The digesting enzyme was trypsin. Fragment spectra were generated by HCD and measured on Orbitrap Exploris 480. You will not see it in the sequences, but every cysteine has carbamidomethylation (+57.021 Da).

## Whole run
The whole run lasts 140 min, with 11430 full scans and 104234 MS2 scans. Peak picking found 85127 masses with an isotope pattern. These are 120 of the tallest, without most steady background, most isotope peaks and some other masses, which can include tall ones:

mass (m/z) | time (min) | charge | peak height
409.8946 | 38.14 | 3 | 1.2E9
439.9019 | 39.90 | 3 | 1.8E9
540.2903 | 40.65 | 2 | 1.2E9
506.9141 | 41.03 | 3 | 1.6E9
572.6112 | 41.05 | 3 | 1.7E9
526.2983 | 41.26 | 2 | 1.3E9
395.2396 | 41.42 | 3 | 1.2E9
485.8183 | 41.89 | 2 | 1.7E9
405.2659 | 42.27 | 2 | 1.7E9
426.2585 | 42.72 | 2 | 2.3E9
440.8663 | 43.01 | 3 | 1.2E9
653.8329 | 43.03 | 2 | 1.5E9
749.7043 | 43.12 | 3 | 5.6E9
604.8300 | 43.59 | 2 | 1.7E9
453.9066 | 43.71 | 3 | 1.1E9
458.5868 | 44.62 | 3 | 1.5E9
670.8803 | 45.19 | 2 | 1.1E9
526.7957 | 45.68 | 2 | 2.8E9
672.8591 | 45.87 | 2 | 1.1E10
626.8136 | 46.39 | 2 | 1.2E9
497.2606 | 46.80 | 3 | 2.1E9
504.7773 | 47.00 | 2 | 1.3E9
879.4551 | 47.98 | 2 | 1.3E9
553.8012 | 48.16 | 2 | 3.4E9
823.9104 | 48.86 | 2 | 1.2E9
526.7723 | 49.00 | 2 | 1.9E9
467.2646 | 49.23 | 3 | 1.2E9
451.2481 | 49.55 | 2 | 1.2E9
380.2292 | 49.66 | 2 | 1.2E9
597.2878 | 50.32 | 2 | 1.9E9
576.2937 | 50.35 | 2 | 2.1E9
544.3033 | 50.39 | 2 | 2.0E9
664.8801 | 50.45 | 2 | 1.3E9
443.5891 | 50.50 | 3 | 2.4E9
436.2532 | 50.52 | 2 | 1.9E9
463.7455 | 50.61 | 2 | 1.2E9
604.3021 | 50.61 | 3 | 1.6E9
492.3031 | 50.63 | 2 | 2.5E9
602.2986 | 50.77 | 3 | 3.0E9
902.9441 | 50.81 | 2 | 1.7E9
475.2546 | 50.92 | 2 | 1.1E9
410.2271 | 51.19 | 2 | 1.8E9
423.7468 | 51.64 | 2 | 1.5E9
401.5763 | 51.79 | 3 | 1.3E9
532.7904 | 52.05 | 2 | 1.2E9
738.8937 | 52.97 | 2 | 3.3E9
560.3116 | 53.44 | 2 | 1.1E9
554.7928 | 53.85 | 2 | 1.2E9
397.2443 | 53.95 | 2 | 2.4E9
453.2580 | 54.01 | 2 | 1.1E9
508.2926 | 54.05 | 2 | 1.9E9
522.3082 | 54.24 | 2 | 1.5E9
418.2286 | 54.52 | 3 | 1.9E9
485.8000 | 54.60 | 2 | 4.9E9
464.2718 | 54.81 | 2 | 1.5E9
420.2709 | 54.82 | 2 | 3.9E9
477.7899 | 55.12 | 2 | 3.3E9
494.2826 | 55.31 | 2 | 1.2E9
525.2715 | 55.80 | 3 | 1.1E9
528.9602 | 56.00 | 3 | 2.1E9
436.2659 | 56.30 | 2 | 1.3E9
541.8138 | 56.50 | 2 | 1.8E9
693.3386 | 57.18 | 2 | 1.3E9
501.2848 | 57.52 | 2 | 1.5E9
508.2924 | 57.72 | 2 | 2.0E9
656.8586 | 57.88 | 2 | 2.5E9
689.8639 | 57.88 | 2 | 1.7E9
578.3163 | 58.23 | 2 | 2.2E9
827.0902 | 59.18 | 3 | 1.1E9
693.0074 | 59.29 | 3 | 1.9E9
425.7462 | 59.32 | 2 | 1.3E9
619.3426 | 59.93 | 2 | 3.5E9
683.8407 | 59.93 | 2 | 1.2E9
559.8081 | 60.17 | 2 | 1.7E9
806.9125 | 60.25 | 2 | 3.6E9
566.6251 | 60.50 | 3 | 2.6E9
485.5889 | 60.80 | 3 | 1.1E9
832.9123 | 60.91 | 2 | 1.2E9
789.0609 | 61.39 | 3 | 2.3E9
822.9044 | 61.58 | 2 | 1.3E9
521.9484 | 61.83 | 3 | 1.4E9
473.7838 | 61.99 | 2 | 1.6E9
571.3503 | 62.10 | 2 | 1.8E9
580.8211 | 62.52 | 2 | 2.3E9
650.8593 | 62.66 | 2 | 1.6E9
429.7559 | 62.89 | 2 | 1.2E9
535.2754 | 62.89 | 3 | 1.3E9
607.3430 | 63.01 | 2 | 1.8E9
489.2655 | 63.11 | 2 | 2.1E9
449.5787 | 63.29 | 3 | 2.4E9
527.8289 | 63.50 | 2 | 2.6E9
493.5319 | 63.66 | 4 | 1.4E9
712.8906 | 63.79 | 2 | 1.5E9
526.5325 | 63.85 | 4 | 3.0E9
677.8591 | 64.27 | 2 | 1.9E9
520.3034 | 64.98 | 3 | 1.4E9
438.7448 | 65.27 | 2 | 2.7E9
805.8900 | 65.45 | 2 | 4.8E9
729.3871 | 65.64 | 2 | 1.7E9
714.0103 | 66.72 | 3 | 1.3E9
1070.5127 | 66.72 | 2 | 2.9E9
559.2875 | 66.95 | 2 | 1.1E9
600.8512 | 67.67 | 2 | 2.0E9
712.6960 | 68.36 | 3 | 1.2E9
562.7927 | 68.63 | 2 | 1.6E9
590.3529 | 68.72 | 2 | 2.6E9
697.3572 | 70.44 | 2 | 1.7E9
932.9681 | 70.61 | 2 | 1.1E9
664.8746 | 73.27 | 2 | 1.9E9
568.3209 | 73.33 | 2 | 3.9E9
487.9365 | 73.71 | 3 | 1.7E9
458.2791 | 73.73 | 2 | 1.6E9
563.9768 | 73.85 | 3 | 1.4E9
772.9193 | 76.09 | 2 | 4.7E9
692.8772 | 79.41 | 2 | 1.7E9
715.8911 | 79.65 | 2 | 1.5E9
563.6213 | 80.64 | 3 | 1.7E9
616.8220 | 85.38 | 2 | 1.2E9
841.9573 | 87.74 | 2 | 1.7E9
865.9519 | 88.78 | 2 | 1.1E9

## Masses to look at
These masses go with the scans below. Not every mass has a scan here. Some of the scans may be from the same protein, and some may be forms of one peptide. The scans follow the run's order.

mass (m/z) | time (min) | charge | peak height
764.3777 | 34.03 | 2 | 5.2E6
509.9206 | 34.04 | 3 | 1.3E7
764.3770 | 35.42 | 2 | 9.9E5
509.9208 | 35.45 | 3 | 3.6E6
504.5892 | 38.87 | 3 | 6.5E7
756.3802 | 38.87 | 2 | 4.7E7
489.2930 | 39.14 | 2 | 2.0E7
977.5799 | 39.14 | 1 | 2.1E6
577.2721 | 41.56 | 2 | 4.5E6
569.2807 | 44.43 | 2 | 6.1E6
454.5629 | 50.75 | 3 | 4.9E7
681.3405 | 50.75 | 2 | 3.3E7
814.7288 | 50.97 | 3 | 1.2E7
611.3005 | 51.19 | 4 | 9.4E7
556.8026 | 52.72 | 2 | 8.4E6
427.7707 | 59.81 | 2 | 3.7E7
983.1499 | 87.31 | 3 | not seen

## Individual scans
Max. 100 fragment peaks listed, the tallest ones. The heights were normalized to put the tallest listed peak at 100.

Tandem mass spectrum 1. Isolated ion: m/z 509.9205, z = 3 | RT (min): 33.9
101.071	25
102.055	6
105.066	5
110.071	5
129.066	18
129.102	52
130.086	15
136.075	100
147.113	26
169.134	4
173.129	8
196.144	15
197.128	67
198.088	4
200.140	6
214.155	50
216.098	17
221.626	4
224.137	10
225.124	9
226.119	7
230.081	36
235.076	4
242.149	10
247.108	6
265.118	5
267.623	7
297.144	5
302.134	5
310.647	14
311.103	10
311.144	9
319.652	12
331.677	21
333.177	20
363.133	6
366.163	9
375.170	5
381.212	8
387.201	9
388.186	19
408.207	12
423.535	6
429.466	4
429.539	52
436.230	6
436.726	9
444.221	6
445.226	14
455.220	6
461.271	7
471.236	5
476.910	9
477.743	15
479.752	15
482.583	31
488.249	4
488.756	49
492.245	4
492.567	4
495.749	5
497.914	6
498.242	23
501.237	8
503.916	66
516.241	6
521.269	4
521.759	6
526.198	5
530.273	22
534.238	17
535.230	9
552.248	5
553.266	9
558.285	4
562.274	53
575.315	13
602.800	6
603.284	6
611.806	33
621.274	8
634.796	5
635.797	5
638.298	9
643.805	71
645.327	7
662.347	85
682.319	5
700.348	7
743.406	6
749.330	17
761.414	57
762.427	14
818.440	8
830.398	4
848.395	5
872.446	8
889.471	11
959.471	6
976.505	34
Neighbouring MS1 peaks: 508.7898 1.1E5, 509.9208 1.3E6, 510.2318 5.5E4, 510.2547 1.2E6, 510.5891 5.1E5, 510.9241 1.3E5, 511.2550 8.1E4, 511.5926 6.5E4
What it could be:
1. QIYM[+15.9949]SQVSNKGEK, firm, 99%
Peaks accounted for: a1 = 101.071, immonium E = 102.055, y1-H2O = 129.102, y1-NH3 = 130.086, immonium Y = 136.075, y1 = 147.113, int. SQ-H2O = 198.088, a2 = 214.155, int. SQ = 216.098, b2-H2O = 224.137, b2-NH3 = 225.124, int. M[+15.9949]S = 235.076, b2 = 242.149, int. YM[+15.9949] = 311.103, y6++ = 331.677, y3 = 333.177, int. M[+15.9949]SQ = 363.133, y7++ = 381.212, b3-H2O = 387.201, b3-NH3 = 388.186, y11+++ = 429.539, y8-H2O++ = 436.230, y8-NH3++ = 436.726, y4 = 461.271, y9-H2O++ = 479.752, b4-CH4SO = 488.249, y9++ = 488.756, precursor-H2O+++ = 503.916, int. YM[+15.9949]SQ = 526.198, y10-CH4SO++ = 530.273, b4-H2O = 534.238, b4 = 552.248, y10-H2O++ = 553.266, y5-NH3 = 558.285, y10++ = 562.274, y5 = 575.315, y11-CH4SO++ = 611.806, b5-H2O = 621.274, y11-H2O++ = 634.796, y11++ = 643.805, y6-NH3 = 645.327, y6 = 662.347, b12-H2O++ = 682.319, y12++ = 700.348, y7-H2O = 743.406, b6-H2O = 749.330, y7 = 761.414, b7-H2O = 848.395, y8-NH3 = 872.446, y8 = 889.471, y9-NH3 = 959.471, y9 = 976.505

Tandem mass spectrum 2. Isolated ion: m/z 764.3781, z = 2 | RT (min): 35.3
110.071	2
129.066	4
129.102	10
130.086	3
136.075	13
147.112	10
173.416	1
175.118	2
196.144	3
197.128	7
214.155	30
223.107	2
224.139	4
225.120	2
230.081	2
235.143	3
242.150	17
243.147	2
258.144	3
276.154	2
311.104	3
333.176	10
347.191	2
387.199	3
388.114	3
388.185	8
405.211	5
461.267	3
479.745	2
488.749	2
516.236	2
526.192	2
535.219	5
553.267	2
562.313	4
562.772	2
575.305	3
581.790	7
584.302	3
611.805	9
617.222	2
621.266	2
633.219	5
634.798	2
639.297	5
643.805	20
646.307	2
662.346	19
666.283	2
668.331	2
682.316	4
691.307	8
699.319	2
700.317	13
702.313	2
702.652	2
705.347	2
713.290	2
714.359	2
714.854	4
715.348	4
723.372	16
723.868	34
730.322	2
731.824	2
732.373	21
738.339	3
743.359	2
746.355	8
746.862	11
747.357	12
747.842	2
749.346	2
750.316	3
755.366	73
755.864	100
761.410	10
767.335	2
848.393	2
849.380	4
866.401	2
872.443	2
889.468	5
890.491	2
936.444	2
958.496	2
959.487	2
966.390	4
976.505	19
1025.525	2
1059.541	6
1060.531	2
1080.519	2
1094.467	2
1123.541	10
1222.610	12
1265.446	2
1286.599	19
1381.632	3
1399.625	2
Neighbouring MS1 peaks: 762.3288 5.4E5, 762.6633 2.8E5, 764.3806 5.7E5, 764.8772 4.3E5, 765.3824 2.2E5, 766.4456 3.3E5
Same neutral mass as scan 1, at another charge. Shared peaks include scan 1's y4, y5, y6, y7, y8, y9, y9++ and y11++.
What it could be:
1. QIYM[+15.9949]SQVSNKGEK, firm, 99%
Peaks accounted for: y1-H2O = 129.102, y1-NH3 = 130.086, immonium Y = 136.075, y1 = 147.112, a2 = 214.155, b2-H2O = 224.139, b2-NH3 = 225.120, b2 = 242.150, y2-H2O = 258.144, y2 = 276.154, int. YM[+15.9949] = 311.104, y3 = 333.176, b3-H2O = 387.199, b3-NH3 = 388.185, b3 = 405.211, y4 = 461.267, y9-H2O++ = 479.745, y9++ = 488.749, int. YM[+15.9949]SQ = 526.192, b4-NH3 = 535.219, y10-H2O++ = 553.267, y5 = 575.305, y11-CH4SO++ = 611.805, b5-H2O = 621.266, y11-H2O++ = 634.798, y11++ = 643.805, y6 = 662.346, b12-H2O++ = 682.316, precursor-CH4SO++ = 732.373, b6-NH3 = 750.316, precursor-H2O++ = 755.366, precursor-NH3++ = 755.864, y7 = 761.410, b6 = 767.335, b7-H2O = 848.393, b7-NH3 = 849.380, b7 = 866.401, y8-NH3 = 872.443, y8 = 889.468, y9-H2O = 958.496, y9-NH3 = 959.487, y9 = 976.505, y10-CH4SO = 1059.541, y10 = 1123.541, y11 = 1286.599, b12 = 1381.632

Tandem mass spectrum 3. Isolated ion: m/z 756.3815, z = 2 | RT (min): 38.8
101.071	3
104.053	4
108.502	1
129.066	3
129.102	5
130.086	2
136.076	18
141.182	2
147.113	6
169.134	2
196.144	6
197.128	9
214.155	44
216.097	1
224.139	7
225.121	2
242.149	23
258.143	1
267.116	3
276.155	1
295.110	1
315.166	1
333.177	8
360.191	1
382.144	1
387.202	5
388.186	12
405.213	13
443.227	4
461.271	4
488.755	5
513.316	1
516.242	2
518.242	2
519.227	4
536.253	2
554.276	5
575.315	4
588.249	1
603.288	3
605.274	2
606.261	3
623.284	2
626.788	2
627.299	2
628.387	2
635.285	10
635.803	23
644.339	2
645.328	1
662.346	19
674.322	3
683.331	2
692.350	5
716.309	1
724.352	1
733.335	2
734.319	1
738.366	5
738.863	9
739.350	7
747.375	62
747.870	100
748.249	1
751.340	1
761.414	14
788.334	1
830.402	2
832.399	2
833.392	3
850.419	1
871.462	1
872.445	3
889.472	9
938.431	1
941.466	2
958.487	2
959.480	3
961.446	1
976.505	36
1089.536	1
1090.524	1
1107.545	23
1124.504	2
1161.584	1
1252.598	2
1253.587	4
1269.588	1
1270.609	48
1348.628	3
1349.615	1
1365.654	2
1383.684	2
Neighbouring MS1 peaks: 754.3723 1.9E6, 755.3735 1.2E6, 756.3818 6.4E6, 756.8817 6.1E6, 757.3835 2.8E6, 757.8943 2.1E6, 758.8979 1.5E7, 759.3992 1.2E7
Relative to scan 1, the neutral mass is about 15.99 Da lighter. The peaks in common include scan 1's y3, y4, y5, y6, y7, y8, y9 and y9++. Shifted by that mass, divided by the ion's charge: that scan's b4 to 536.253, y10++ to 554.276, y11++ to 635.803, y12++ to 692.350.
What it could be:
1. QIYMSQVSNKGEK, firm, 99%
Peaks accounted for: a1 = 101.071, immonium M = 104.053, y1-H2O = 129.102, y1-NH3 = 130.086, immonium Y = 136.076, y1 = 147.113, a2 = 214.155, int. SQ = 216.097, b2-H2O = 224.139, b2-NH3 = 225.121, b2 = 242.149, y2-H2O = 258.143, int. YM-CO = 267.116, y2 = 276.155, int. YM = 295.110, y3-H2O = 315.166, y3 = 333.177, int. YMS = 382.144, b3-H2O = 387.202, b3-NH3 = 388.186, b3 = 405.213, y4 = 461.271, y9++ = 488.755, b4-H2O = 518.242, b4-NH3 = 519.227, b4 = 536.253, y10++ = 554.276, y5 = 575.315, b5-H2O = 605.274, b5-NH3 = 606.261, b5 = 623.284, y11-NH3++ = 627.299, y11++ = 635.803, y6-H2O = 644.339, y6 = 662.346, b12-H2O++ = 674.322, b12++ = 683.331, y12++ = 692.350, b6-H2O = 733.335, b6-NH3 = 734.319, precursor-H2O++ = 747.375, precursor-NH3++ = 747.870, b6 = 751.340, y7 = 761.414, b7-H2O = 832.399, b7-NH3 = 833.392, b7 = 850.419, y8-H2O = 871.462, y8-NH3 = 872.445, y8 = 889.472, y9-H2O = 958.487, y9-NH3 = 959.480, y9 = 976.505, y10-H2O = 1089.536, y10-NH3 = 1090.524, y10 = 1107.545, y11-H2O = 1252.598, y11-NH3 = 1253.587, y11 = 1270.609, b12-NH3 = 1348.628, b12 = 1365.654, y12 = 1383.684

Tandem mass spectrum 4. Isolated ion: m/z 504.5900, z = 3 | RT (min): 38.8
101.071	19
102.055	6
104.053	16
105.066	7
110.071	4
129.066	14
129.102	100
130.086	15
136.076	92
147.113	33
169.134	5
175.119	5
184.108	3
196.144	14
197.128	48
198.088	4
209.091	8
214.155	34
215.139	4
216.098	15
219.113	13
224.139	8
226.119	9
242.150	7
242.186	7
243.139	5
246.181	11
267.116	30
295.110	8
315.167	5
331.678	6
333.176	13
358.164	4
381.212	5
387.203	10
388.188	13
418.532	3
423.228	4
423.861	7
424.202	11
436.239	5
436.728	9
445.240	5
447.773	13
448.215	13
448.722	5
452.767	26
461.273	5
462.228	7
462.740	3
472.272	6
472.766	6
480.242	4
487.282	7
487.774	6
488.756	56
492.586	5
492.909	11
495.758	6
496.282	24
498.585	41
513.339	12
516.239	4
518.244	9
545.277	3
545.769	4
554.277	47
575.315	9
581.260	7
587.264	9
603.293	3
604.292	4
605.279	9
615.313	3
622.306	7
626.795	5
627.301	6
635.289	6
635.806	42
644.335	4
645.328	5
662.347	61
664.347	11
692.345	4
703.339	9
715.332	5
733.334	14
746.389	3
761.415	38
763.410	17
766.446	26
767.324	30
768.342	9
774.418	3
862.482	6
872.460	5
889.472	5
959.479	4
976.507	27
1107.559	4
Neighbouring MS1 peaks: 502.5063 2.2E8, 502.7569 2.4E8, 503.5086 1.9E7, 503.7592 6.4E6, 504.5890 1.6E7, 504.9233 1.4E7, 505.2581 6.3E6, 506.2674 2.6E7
The same neutral mass as scan 3, in a different charge state and at about the same time. Recurring here: that scan's y6, y7, y8, y9, y9++, y10++, y11++ and y12++.
What it could be:
1. QIYMSQVSNKGEK, firm, 99%
Peaks accounted for: a1 = 101.071, immonium E = 102.055, immonium M = 104.053, y1-H2O = 129.102, y1-NH3 = 130.086, immonium Y = 136.076, y1 = 147.113, int. SQ-H2O = 198.088, a2 = 214.155, int. SQ = 216.098, b2-H2O = 224.139, b2 = 242.150, int. YM-CO = 267.116, int. YM = 295.110, y3-H2O = 315.167, y6++ = 331.678, y3 = 333.176, y7++ = 381.212, b3-H2O = 387.203, b3-NH3 = 388.188, y8-H2O++ = 436.239, y8-NH3++ = 436.728, y8++ = 445.240, y4 = 461.273, y9-NH3++ = 480.242, y9++ = 488.756, precursor-H2O+++ = 498.585, b4-H2O = 518.244, y10-H2O++ = 545.277, y10-NH3++ = 545.769, y10++ = 554.277, y5 = 575.315, b5-H2O = 605.279, y11-NH3++ = 627.301, y11++ = 635.806, y6-H2O = 644.335, y6 = 662.347, y12++ = 692.345, b6-H2O = 733.334, y7 = 761.415, y8 = 889.472, y9-NH3 = 959.479, y9 = 976.507

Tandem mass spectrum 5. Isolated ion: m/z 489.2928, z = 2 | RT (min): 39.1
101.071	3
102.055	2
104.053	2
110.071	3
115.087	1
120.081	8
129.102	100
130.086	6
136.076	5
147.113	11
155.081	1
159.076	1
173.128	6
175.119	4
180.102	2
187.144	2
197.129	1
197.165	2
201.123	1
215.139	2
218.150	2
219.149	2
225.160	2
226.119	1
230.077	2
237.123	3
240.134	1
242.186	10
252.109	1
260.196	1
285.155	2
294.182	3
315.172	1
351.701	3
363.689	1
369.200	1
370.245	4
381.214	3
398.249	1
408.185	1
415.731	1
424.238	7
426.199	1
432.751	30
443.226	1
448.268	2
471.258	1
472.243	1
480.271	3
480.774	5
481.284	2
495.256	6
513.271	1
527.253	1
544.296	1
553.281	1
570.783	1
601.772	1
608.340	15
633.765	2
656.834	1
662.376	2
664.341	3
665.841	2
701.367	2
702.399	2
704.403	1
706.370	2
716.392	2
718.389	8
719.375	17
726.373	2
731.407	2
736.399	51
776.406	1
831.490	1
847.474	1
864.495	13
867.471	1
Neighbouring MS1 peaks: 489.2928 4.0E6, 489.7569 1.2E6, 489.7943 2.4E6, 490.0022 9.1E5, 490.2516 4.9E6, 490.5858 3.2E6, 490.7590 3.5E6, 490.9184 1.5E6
What it could be:
1. IKQLNSFK, firm, 99%
Peaks accounted for: immonium Q = 101.071, immonium F = 120.081, y1-H2O = 129.102, y1-NH3 = 130.086, y1 = 147.113, b2-NH3 = 225.160, b2 = 242.186, y2 = 294.182, b3 = 370.245, y3 = 381.214, y7-NH3++ = 424.238, y7++ = 432.751, int. QLNS = 443.226, y4 = 495.256, y5 = 608.340, y6-H2O = 718.389, y6-NH3 = 719.375, y6 = 736.399, y7-NH3 = 847.474, y7 = 864.495

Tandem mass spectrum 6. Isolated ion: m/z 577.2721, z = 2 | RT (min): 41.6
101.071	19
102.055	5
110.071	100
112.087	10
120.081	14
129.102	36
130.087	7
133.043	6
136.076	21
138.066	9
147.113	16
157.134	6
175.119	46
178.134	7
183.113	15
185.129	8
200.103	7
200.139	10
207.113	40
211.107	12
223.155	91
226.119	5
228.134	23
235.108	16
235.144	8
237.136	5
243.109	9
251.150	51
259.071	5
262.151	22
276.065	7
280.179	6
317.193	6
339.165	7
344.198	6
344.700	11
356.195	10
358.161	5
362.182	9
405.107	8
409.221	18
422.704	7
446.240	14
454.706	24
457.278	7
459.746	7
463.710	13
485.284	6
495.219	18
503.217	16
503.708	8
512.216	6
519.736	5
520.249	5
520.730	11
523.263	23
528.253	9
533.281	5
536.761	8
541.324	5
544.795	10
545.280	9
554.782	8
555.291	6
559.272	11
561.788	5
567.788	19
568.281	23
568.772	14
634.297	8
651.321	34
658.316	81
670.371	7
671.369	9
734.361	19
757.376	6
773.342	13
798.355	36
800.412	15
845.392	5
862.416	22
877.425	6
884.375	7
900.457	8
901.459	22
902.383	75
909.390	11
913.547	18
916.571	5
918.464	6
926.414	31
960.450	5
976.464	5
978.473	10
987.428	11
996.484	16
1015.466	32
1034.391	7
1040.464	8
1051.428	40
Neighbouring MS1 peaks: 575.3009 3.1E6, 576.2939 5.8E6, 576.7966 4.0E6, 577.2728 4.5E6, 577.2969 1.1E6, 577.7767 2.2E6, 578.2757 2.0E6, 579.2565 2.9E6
What it could be:
1. LNQM[+15.9949]QNFSR, firm, 99%
Peaks accounted for: immonium Q = 101.071, immonium R-NH3 = 112.087, immonium F = 120.081, y1 = 175.119, a2 = 200.139, b2-NH3 = 211.107, b2 = 228.134, y2 = 262.151, b3-NH3 = 339.165, b3 = 356.195, y3 = 409.221, y7-H2O++ = 454.706, y7++ = 463.710, y8-NH3++ = 512.216, y8++ = 520.730, y4 = 523.263, y5-NH3 = 634.297, y5 = 651.321, y6-CH4SO = 734.361, y6 = 798.355, y7-CH4SO = 862.416, y7-NH3 = 909.390, y7 = 926.414, y8-CH4SO = 976.464, y8 = 1040.464

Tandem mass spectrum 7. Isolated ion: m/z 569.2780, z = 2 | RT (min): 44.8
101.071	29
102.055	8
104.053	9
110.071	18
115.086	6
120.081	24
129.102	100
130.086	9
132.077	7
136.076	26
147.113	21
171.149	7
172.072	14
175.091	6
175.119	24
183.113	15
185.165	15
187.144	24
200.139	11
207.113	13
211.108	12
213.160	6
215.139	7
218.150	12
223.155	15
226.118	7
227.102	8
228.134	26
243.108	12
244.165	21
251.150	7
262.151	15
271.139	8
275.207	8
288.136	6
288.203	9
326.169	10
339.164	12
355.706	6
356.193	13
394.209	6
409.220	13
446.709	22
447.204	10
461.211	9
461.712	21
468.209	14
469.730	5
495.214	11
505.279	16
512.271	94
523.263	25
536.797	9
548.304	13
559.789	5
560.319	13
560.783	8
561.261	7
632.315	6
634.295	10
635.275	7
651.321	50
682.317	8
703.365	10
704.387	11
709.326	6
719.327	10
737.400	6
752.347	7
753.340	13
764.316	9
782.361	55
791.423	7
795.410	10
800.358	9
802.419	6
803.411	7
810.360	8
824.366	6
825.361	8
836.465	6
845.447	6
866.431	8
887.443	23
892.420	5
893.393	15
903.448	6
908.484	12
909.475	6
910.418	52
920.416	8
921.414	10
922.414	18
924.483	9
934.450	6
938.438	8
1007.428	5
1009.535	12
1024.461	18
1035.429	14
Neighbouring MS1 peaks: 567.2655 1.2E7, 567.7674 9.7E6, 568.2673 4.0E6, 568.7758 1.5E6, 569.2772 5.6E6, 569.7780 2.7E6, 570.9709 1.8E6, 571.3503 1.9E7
Against scan 6, the neutral mass is about 15.99 Da lighter. The peaks in common include scan 6's b2, b3, y1, y2, y3, y4 and y5. Moved by the same mass: that scan's y6 to 782.361, y7 to 910.418, y8 to 1024.461.
What it could be:
1. LNQMQNFSR, firm, 99%
Peaks accounted for: immonium Q = 101.071, immonium M = 104.053, immonium F = 120.081, y1 = 175.119, a2 = 200.139, b2-NH3 = 211.108, b2 = 228.134, y2 = 262.151, b3-NH3 = 339.164, b3 = 356.193, y3 = 409.220, y7-H2O++ = 446.709, y7-NH3++ = 447.204, y4 = 523.263, y5-NH3 = 634.295, y5 = 651.321, y6 = 782.361, y7-NH3 = 893.393, y7 = 910.418, y8-NH3 = 1007.428, y8 = 1024.461

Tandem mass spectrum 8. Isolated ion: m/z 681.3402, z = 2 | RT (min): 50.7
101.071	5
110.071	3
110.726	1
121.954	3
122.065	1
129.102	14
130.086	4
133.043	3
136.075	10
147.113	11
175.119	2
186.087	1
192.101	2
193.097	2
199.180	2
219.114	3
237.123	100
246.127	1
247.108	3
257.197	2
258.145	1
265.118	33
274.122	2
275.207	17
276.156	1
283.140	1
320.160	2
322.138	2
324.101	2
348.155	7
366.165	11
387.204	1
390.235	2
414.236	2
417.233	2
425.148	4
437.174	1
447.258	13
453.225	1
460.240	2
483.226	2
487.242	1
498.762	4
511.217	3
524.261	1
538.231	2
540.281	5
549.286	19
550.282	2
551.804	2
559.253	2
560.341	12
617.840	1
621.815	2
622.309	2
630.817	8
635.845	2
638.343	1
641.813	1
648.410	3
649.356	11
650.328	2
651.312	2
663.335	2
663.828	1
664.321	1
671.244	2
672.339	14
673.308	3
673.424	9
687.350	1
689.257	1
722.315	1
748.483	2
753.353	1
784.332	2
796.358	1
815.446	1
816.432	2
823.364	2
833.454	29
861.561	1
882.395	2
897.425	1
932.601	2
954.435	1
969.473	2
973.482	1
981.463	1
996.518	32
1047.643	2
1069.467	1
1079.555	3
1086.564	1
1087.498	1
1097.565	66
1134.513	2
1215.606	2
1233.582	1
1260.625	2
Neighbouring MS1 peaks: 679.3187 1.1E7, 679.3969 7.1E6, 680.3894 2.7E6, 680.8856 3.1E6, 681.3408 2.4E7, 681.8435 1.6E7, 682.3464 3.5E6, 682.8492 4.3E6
What it could be:
1. TYTYCILGDKK, firm, 99%
Peaks accounted for: y1-H2O = 129.102, y1-NH3 = 130.086, immonium C(cam) = 133.043, immonium Y = 136.075, y1 = 147.113, a2 = 237.123, int. CI-CO = 246.127, b2-H2O = 247.108, y2-H2O = 257.197, b2 = 265.118, int. CI = 274.122, y2 = 275.207, int. YC = 324.101, b3-H2O = 348.155, b3 = 366.165, int. CIL = 387.204, y3 = 390.235, int. LGDK = 414.236, y7++ = 417.233, int. TYC = 425.148, y4 = 447.258, y8++ = 498.762, b4-H2O = 511.217, int. TYCI = 538.231, y9-H2O++ = 540.281, y9++ = 549.286, y5 = 560.341, y10-H2O++ = 621.815, y10-NH3++ = 622.309, y10++ = 630.817, b5-H2O = 671.244, precursor-H2O++ = 672.339, y6 = 673.424, b5 = 689.257, b6-H2O = 784.332, y7-H2O = 815.446, y7-NH3 = 816.432, y7 = 833.454, b7-H2O = 897.425, b8-H2O = 954.435, y8 = 996.518, b9-H2O = 1069.467, y9-H2O = 1079.555, y9 = 1097.565, y10 = 1260.625

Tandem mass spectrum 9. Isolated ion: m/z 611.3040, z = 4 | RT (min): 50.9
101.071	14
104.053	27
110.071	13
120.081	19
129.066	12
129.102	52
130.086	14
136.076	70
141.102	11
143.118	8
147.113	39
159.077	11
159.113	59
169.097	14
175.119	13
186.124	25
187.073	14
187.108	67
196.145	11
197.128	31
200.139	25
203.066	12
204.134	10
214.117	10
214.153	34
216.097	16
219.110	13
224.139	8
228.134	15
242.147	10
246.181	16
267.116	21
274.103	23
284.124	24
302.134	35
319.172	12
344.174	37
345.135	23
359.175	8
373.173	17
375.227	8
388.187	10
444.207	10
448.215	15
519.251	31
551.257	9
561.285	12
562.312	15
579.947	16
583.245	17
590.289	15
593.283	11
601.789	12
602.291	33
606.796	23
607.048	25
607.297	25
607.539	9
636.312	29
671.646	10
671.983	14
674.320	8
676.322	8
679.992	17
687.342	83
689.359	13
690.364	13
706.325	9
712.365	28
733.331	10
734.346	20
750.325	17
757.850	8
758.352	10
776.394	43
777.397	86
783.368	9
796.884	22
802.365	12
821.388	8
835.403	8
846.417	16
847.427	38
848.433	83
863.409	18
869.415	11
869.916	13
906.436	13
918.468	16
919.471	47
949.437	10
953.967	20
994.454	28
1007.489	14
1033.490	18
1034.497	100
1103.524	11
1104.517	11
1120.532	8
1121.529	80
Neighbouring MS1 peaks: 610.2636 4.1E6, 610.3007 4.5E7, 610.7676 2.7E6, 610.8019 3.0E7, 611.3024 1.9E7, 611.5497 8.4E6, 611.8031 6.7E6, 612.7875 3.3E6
Relative to scan 4, this peptide measures about 930.44 Da heavier. Shared peaks include that scan's b2. Moved by the same mass, divided by the ion's charge: that scan's y6++ to 796.884 (y15++ here), y7++ to 846.417 (y16++ here), y9++ to 953.967 (y18++ here).
What it could be:
1. QIYMSQVSNKGEKFDPAAESGR, good, 90%
Peaks accounted for: a1 = 101.071, immonium M = 104.053, immonium F = 120.081, immonium Y = 136.076, y1 = 175.119, a2 = 214.153, y4-NH3++ = 216.097, b2-H2O = 224.139, b2 = 242.147, int. ESG = 274.103, int. DPA = 284.124, y3 = 319.172, y7++ = 344.174, b3-NH3 = 388.187, y4 = 448.215, y5 = 519.251, y6 = 590.289, precursor-H2O++++ = 606.796, precursor-H2O++++ M+1 = 607.048, y17+++ = 607.297, y18+++ = 636.312, b12-H2O++ = 674.320, y19+++ = 679.992, y7 = 687.342, b6-H2O = 733.331, y20+++ = 734.346, y15++ = 796.884, y8 = 802.365, y16++ = 846.417, b15-H2O++ = 869.415, b15-NH3++ = 869.916, y9 = 949.437, y18++ = 953.967
Probably co-isolated: VSDAASQWEVK, charge 2, m/z 610.30; its peaks: y1 = 147.113, b2 = 187.108, y2 = 246.181, b3 = 302.134, b4 = 373.173, b5 = 444.207, y5 = 689.359, y6 = 776.394, y7 = 847.427, y8 = 918.468, y9 = 1033.490, y10 = 1120.532

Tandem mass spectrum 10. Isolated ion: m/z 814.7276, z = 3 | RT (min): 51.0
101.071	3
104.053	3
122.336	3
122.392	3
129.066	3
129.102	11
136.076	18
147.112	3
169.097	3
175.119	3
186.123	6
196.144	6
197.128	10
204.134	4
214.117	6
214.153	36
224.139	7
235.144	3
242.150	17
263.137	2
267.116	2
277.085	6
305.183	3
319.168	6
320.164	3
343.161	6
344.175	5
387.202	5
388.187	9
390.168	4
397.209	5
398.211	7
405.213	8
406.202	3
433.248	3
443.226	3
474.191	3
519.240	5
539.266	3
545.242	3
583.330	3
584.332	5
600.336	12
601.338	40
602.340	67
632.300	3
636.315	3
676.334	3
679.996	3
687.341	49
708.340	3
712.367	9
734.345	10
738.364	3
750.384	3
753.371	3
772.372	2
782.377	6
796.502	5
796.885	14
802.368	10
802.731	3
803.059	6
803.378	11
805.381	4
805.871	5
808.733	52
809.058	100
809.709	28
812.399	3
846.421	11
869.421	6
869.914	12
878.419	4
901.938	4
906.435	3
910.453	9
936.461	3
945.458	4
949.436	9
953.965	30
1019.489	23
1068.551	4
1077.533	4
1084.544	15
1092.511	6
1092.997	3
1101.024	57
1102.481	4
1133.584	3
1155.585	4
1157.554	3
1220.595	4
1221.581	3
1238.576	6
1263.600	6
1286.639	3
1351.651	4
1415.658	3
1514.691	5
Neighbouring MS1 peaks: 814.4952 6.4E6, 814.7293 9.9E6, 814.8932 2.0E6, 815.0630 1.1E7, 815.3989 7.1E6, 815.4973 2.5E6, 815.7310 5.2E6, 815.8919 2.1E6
The same neutral mass as scan 9, at another charge and at about the same time. Shared peaks include that scan's y7++, y8, y9, y15++, y16++, y18++, y19+++ and y20+++.
What it could be:
1. QIYMSQVSNKGEKFDPAAESGR, firm, 99%
Peaks accounted for: a1 = 101.071, immonium M = 104.053, immonium Y = 136.076, int. PA = 169.097, y1 = 175.119, int. KG = 186.123, a2 = 214.153, b2-H2O = 224.139, b2 = 242.150, y7++ = 344.175, b3-H2O = 387.202, b3-NH3 = 388.187, b3 = 405.213, y10++ = 539.266, y12++ = 632.300, y19+++ = 679.996, y7 = 687.341, y20+++ = 734.345, b13-H2O++ = 738.364, y14++ = 753.371, y15++ = 796.885, y8 = 802.368, precursor-NH3+++ = 809.058, b14-NH3++ = 812.399, y16++ = 846.421, b15-H2O++ = 869.421, b15-NH3++ = 869.914, b15++ = 878.419, y17-NH3++ = 901.938, y17++ = 910.453, y18-NH3++ = 945.458, y9 = 949.436, y18++ = 953.965, y19++ = 1019.489, y10 = 1077.533, y20-NH3++ = 1092.511, y20++ = 1101.024, y21++ = 1157.554, precursor++ = 1221.581, y12 = 1263.600
Probably co-isolated: M[+15.9949]EISNTSHPFYTGK, charge 2, m/z 814.38; its peaks: y1 = 147.112, y2 = 204.134, b2 = 277.085, y3 = 305.183, b3 = 390.168, y6 = 712.367, y8 = 936.461, y11 = 1238.576

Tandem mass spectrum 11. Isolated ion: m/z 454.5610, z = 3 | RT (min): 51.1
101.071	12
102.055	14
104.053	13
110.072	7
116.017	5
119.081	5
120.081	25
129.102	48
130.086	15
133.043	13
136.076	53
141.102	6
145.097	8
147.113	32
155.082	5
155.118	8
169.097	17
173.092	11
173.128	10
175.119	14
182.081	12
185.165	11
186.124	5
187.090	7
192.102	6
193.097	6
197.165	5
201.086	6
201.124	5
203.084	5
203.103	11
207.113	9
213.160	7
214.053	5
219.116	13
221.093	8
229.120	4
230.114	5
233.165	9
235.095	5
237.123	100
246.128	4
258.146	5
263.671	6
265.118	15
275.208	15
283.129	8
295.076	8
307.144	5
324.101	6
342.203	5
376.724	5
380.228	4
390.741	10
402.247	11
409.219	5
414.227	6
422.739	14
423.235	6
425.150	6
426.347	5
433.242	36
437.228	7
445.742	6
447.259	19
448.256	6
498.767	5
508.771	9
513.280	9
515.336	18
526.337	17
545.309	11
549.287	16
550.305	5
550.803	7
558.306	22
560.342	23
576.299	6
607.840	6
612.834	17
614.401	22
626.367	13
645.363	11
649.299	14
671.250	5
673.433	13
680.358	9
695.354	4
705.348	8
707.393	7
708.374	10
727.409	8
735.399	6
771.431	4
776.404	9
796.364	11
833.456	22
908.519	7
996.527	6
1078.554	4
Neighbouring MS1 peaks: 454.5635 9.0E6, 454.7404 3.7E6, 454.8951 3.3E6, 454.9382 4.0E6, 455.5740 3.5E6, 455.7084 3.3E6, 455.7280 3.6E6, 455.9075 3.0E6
Same neutral mass as scan 8, in a different charge state and at about the same time. Recurring here: scan 8's y2, y4, y5, y6, y7, y8, y8++ and y9++.
What it could be:
1. TYTYCILGDKK, good, 90%
Peaks accounted for: y1-H2O = 129.102, y1-NH3 = 130.086, immonium C(cam) = 133.043, immonium Y = 136.076, y1 = 147.113, a2 = 237.123, b2 = 265.118, y2 = 275.208, int. TYC = 425.150, y4 = 447.259, y8++ = 498.767, y9++ = 549.287, y5 = 560.342, b5-H2O = 671.250, y6 = 673.433, y7 = 833.456, y8 = 996.527

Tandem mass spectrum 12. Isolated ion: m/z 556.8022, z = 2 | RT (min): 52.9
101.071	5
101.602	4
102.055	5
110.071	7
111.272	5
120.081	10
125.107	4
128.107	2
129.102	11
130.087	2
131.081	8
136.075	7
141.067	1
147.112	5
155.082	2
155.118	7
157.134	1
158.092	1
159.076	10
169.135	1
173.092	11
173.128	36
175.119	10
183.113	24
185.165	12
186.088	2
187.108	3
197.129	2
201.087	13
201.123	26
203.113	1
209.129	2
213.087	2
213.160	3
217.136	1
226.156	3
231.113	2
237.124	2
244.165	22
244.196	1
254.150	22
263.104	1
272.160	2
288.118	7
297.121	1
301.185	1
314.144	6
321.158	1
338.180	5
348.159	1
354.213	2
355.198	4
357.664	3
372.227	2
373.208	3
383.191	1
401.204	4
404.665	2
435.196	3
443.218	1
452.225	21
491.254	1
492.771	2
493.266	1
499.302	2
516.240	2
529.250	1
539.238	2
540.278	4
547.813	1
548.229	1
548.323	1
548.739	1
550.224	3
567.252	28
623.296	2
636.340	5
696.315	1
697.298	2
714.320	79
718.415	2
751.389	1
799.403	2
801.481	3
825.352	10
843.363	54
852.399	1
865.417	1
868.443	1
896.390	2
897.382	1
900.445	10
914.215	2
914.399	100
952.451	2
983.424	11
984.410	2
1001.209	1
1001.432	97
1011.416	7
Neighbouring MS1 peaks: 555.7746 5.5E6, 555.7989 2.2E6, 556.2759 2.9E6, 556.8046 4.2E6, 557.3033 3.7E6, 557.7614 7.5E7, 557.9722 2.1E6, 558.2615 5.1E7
What it could be:
1. LVTYATYGPK, good, 90%
Peaks accounted for: y1-H2O = 129.102, y1-NH3 = 130.087, immonium Y = 136.075, y1 = 147.112, a2 = 185.165, b2 = 213.160, y2-H2O = 226.156, y2 = 244.165, y3 = 301.185, y9-H2O++ = 491.254, y6 = 636.340, y7 = 799.403, y8 = 900.445
Probably co-isolated: LSAEFDNYR, charge 2, m/z 557.76; its peaks: y1 = 175.119, b2 = 201.123, b3 = 272.160, y2 = 338.180, b4 = 401.204, y3 = 452.225, y4 = 567.252, y5 = 714.320, y6 = 843.363, y7 = 914.399, y8 = 1001.432

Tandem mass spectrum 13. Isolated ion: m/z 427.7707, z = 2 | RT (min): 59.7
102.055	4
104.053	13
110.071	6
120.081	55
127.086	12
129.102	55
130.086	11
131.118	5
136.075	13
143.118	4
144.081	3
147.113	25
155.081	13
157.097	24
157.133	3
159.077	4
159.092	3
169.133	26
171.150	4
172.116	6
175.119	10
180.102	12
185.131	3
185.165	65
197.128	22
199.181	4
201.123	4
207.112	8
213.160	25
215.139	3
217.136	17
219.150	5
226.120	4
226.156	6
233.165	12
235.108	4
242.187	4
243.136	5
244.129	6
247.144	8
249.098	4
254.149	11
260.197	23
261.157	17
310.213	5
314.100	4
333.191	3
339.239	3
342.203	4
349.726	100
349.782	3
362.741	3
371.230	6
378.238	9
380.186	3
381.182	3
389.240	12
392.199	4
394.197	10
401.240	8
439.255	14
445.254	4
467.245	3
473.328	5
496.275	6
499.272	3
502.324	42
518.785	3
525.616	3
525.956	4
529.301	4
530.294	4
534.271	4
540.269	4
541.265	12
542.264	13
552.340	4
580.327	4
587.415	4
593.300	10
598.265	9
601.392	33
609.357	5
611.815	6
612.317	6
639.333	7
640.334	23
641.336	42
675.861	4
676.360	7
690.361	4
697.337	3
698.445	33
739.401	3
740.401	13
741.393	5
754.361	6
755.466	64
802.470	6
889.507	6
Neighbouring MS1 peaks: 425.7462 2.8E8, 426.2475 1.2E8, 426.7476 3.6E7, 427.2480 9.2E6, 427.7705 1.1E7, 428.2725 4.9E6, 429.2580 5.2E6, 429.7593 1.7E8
What it could be:
1. VGPVIELK, firm, 99%
Peaks accounted for: immonium E = 102.055, a2 = 129.102, y1-NH3 = 130.086, y1 = 147.113, b2 = 157.097, a3 = 226.156, y2-H2O = 242.187, b3 = 254.149, y2 = 260.197, int. PVI = 310.213, int. VIE = 342.203, y6++ = 349.726, y3-H2O = 371.230, y7++ = 378.238, y3 = 389.240, int. PVIE = 439.255, y4 = 502.324, int. PVIEL = 552.340, y5 = 601.392, y6 = 698.445, y7 = 755.466

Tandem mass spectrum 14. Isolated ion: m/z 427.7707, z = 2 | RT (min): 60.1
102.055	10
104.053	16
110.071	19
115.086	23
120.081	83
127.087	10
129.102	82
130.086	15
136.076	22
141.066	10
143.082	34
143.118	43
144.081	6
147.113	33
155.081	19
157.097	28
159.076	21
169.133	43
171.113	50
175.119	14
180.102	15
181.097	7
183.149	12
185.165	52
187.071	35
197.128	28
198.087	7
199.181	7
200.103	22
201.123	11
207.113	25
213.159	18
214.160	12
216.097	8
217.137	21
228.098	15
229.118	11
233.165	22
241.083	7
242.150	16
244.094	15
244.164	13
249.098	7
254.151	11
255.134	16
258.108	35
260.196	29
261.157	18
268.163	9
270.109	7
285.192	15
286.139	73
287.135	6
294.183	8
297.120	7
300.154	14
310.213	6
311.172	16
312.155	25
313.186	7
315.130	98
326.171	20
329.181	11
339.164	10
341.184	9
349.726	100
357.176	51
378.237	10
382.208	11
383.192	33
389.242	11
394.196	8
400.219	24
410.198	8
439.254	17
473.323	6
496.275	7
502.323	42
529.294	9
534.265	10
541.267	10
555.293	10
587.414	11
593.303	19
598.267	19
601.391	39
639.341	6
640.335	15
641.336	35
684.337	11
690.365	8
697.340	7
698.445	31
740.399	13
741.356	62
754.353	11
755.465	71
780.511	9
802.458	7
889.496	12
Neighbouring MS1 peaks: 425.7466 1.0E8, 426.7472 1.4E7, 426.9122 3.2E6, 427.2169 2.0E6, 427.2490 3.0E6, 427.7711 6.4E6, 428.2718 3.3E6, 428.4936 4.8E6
The same precursor as scan 13 and at about the same time. The peaks in common include scan 13's y2, y3, y4, y5, y6, y6++, y7 and y7++.
What it could be:
1. VGPVIELK, firm, 99%
Peaks accounted for: immonium E = 102.055, a2 = 129.102, y1-NH3 = 130.086, y1 = 147.113, b2 = 157.097, b3 = 254.151, y2 = 260.196, int. PVI = 310.213, y6++ = 349.726, y7++ = 378.237, y3 = 389.242, int. PVIE = 439.254, y4 = 502.323, y5 = 601.391, y6 = 698.445, y7 = 755.465

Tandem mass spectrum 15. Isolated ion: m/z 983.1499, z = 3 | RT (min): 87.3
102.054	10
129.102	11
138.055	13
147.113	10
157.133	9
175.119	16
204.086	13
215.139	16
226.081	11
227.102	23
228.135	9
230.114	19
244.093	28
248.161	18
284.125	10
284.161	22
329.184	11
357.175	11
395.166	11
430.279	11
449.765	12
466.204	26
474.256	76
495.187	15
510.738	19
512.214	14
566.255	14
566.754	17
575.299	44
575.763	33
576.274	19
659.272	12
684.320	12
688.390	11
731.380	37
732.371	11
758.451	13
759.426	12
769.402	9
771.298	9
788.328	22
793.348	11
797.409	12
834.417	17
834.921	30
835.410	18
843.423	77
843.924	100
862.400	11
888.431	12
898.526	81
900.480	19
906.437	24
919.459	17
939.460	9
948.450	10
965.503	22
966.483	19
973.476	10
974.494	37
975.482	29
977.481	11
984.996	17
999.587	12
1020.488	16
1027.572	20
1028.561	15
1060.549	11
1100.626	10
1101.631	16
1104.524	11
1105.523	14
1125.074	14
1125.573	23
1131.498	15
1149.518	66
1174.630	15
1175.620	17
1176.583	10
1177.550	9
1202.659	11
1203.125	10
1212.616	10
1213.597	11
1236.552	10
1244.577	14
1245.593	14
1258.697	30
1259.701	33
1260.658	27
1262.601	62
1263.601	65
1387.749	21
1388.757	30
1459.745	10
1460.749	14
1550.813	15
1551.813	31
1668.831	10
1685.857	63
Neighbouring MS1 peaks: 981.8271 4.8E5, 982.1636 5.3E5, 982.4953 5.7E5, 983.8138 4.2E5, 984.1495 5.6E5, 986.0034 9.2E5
What it could be:
1. EHQAPETLNEIPEGNNFEPLLTPETK, firm, 99%
Peaks accounted for: a1 = 102.054, y1-H2O = 129.102, y1 = 147.113, y2 = 248.161, int. PEG = 284.125, int. TLN = 329.184, int. LNE = 357.175, b3 = 395.166, y8++ = 449.765, b4 = 466.204, y4 = 474.256, b9++ = 510.738, int. PEGNN = 512.214, b10-H2O++ = 566.255, b10-NH3++ = 566.754, y5 = 575.299, int. PETLNE = 684.320, y6 = 688.390, b7 = 793.348, y15-H2O++ = 834.417, y15-NH3++ = 834.921, y15++ = 843.423, y15++ M+1 = 843.924, b8-H2O = 888.431, y8 = 898.526, b8 = 906.437, precursor-NH3+++ = 977.481, b9 = 1020.488, y9 = 1027.572, b10-H2O = 1131.498, b10 = 1149.518, y10 = 1174.630, b11-H2O = 1244.577, b11-NH3 = 1245.593, b11 = 1262.601, b11 M+1 = 1263.601, y13 = 1459.745, y13 M+1 = 1460.749, y15-NH3 = 1668.831, y15 = 1685.857

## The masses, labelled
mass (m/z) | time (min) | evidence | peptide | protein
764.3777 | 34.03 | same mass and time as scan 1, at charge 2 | QIYM[+15.9949]SQVSNKGEK | Insulinase family protein (A0AB37MAM4)
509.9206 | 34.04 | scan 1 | QIYM[+15.9949]SQVSNKGEK | Insulinase family protein (A0AB37MAM4)
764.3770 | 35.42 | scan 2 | QIYM[+15.9949]SQVSNKGEK | Insulinase family protein (A0AB37MAM4)
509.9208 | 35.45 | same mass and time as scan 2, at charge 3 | QIYM[+15.9949]SQVSNKGEK | Insulinase family protein (A0AB37MAM4)
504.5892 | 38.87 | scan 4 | QIYMSQVSNKGEK | Insulinase family protein (A0AB37MAM4)
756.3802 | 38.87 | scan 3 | QIYMSQVSNKGEK | Insulinase family protein (A0AB37MAM4)
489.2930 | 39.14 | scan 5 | IKQLNSFK | Insulinase family protein (A0AB37MAM4)
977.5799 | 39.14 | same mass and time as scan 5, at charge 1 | IKQLNSFK | Insulinase family protein (A0AB37MAM4)
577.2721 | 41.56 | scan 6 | LNQM[+15.9949]QNFSR | Insulinase family protein (A0AB37MAM4)
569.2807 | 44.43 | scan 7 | LNQMQNFSR | Insulinase family protein (A0AB37MAM4)
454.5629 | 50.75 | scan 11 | TYTYCILGDKK | Insulinase family protein (A0AB37MAM4)
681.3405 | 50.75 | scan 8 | TYTYCILGDKK | Insulinase family protein (A0AB37MAM4)
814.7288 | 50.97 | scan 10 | QIYMSQVSNKGEKFDPAAESGR | Insulinase family protein (A0AB37MAM4)
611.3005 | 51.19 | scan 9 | QIYMSQVSNKGEKFDPAAESGR | Insulinase family protein (A0AB37MAM4)
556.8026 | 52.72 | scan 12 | LVTYATYGPK | Insulinase family protein (A0AB37MAM4)
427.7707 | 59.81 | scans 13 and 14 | VGPVIELK | Insulinase family protein (A0AB37MAM4)
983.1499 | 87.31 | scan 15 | EHQAPETLNEIPEGNNFEPLLTPETK | Insulinase family protein (A0AB37MAM4)

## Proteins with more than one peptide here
- Scans 1, 2, 3, 4, 5, 6, 7, 8, 9, 10, 11, 12, 13, 14 and 15: 8 peptides of Insulinase family protein (DWZ32_15330, A0AB37MAM4, Bacteroides intestinalis). These scans cover residues 670-688, 712-719, 740-765, 775-796, 938-948 and 958-965 of its 972 residues.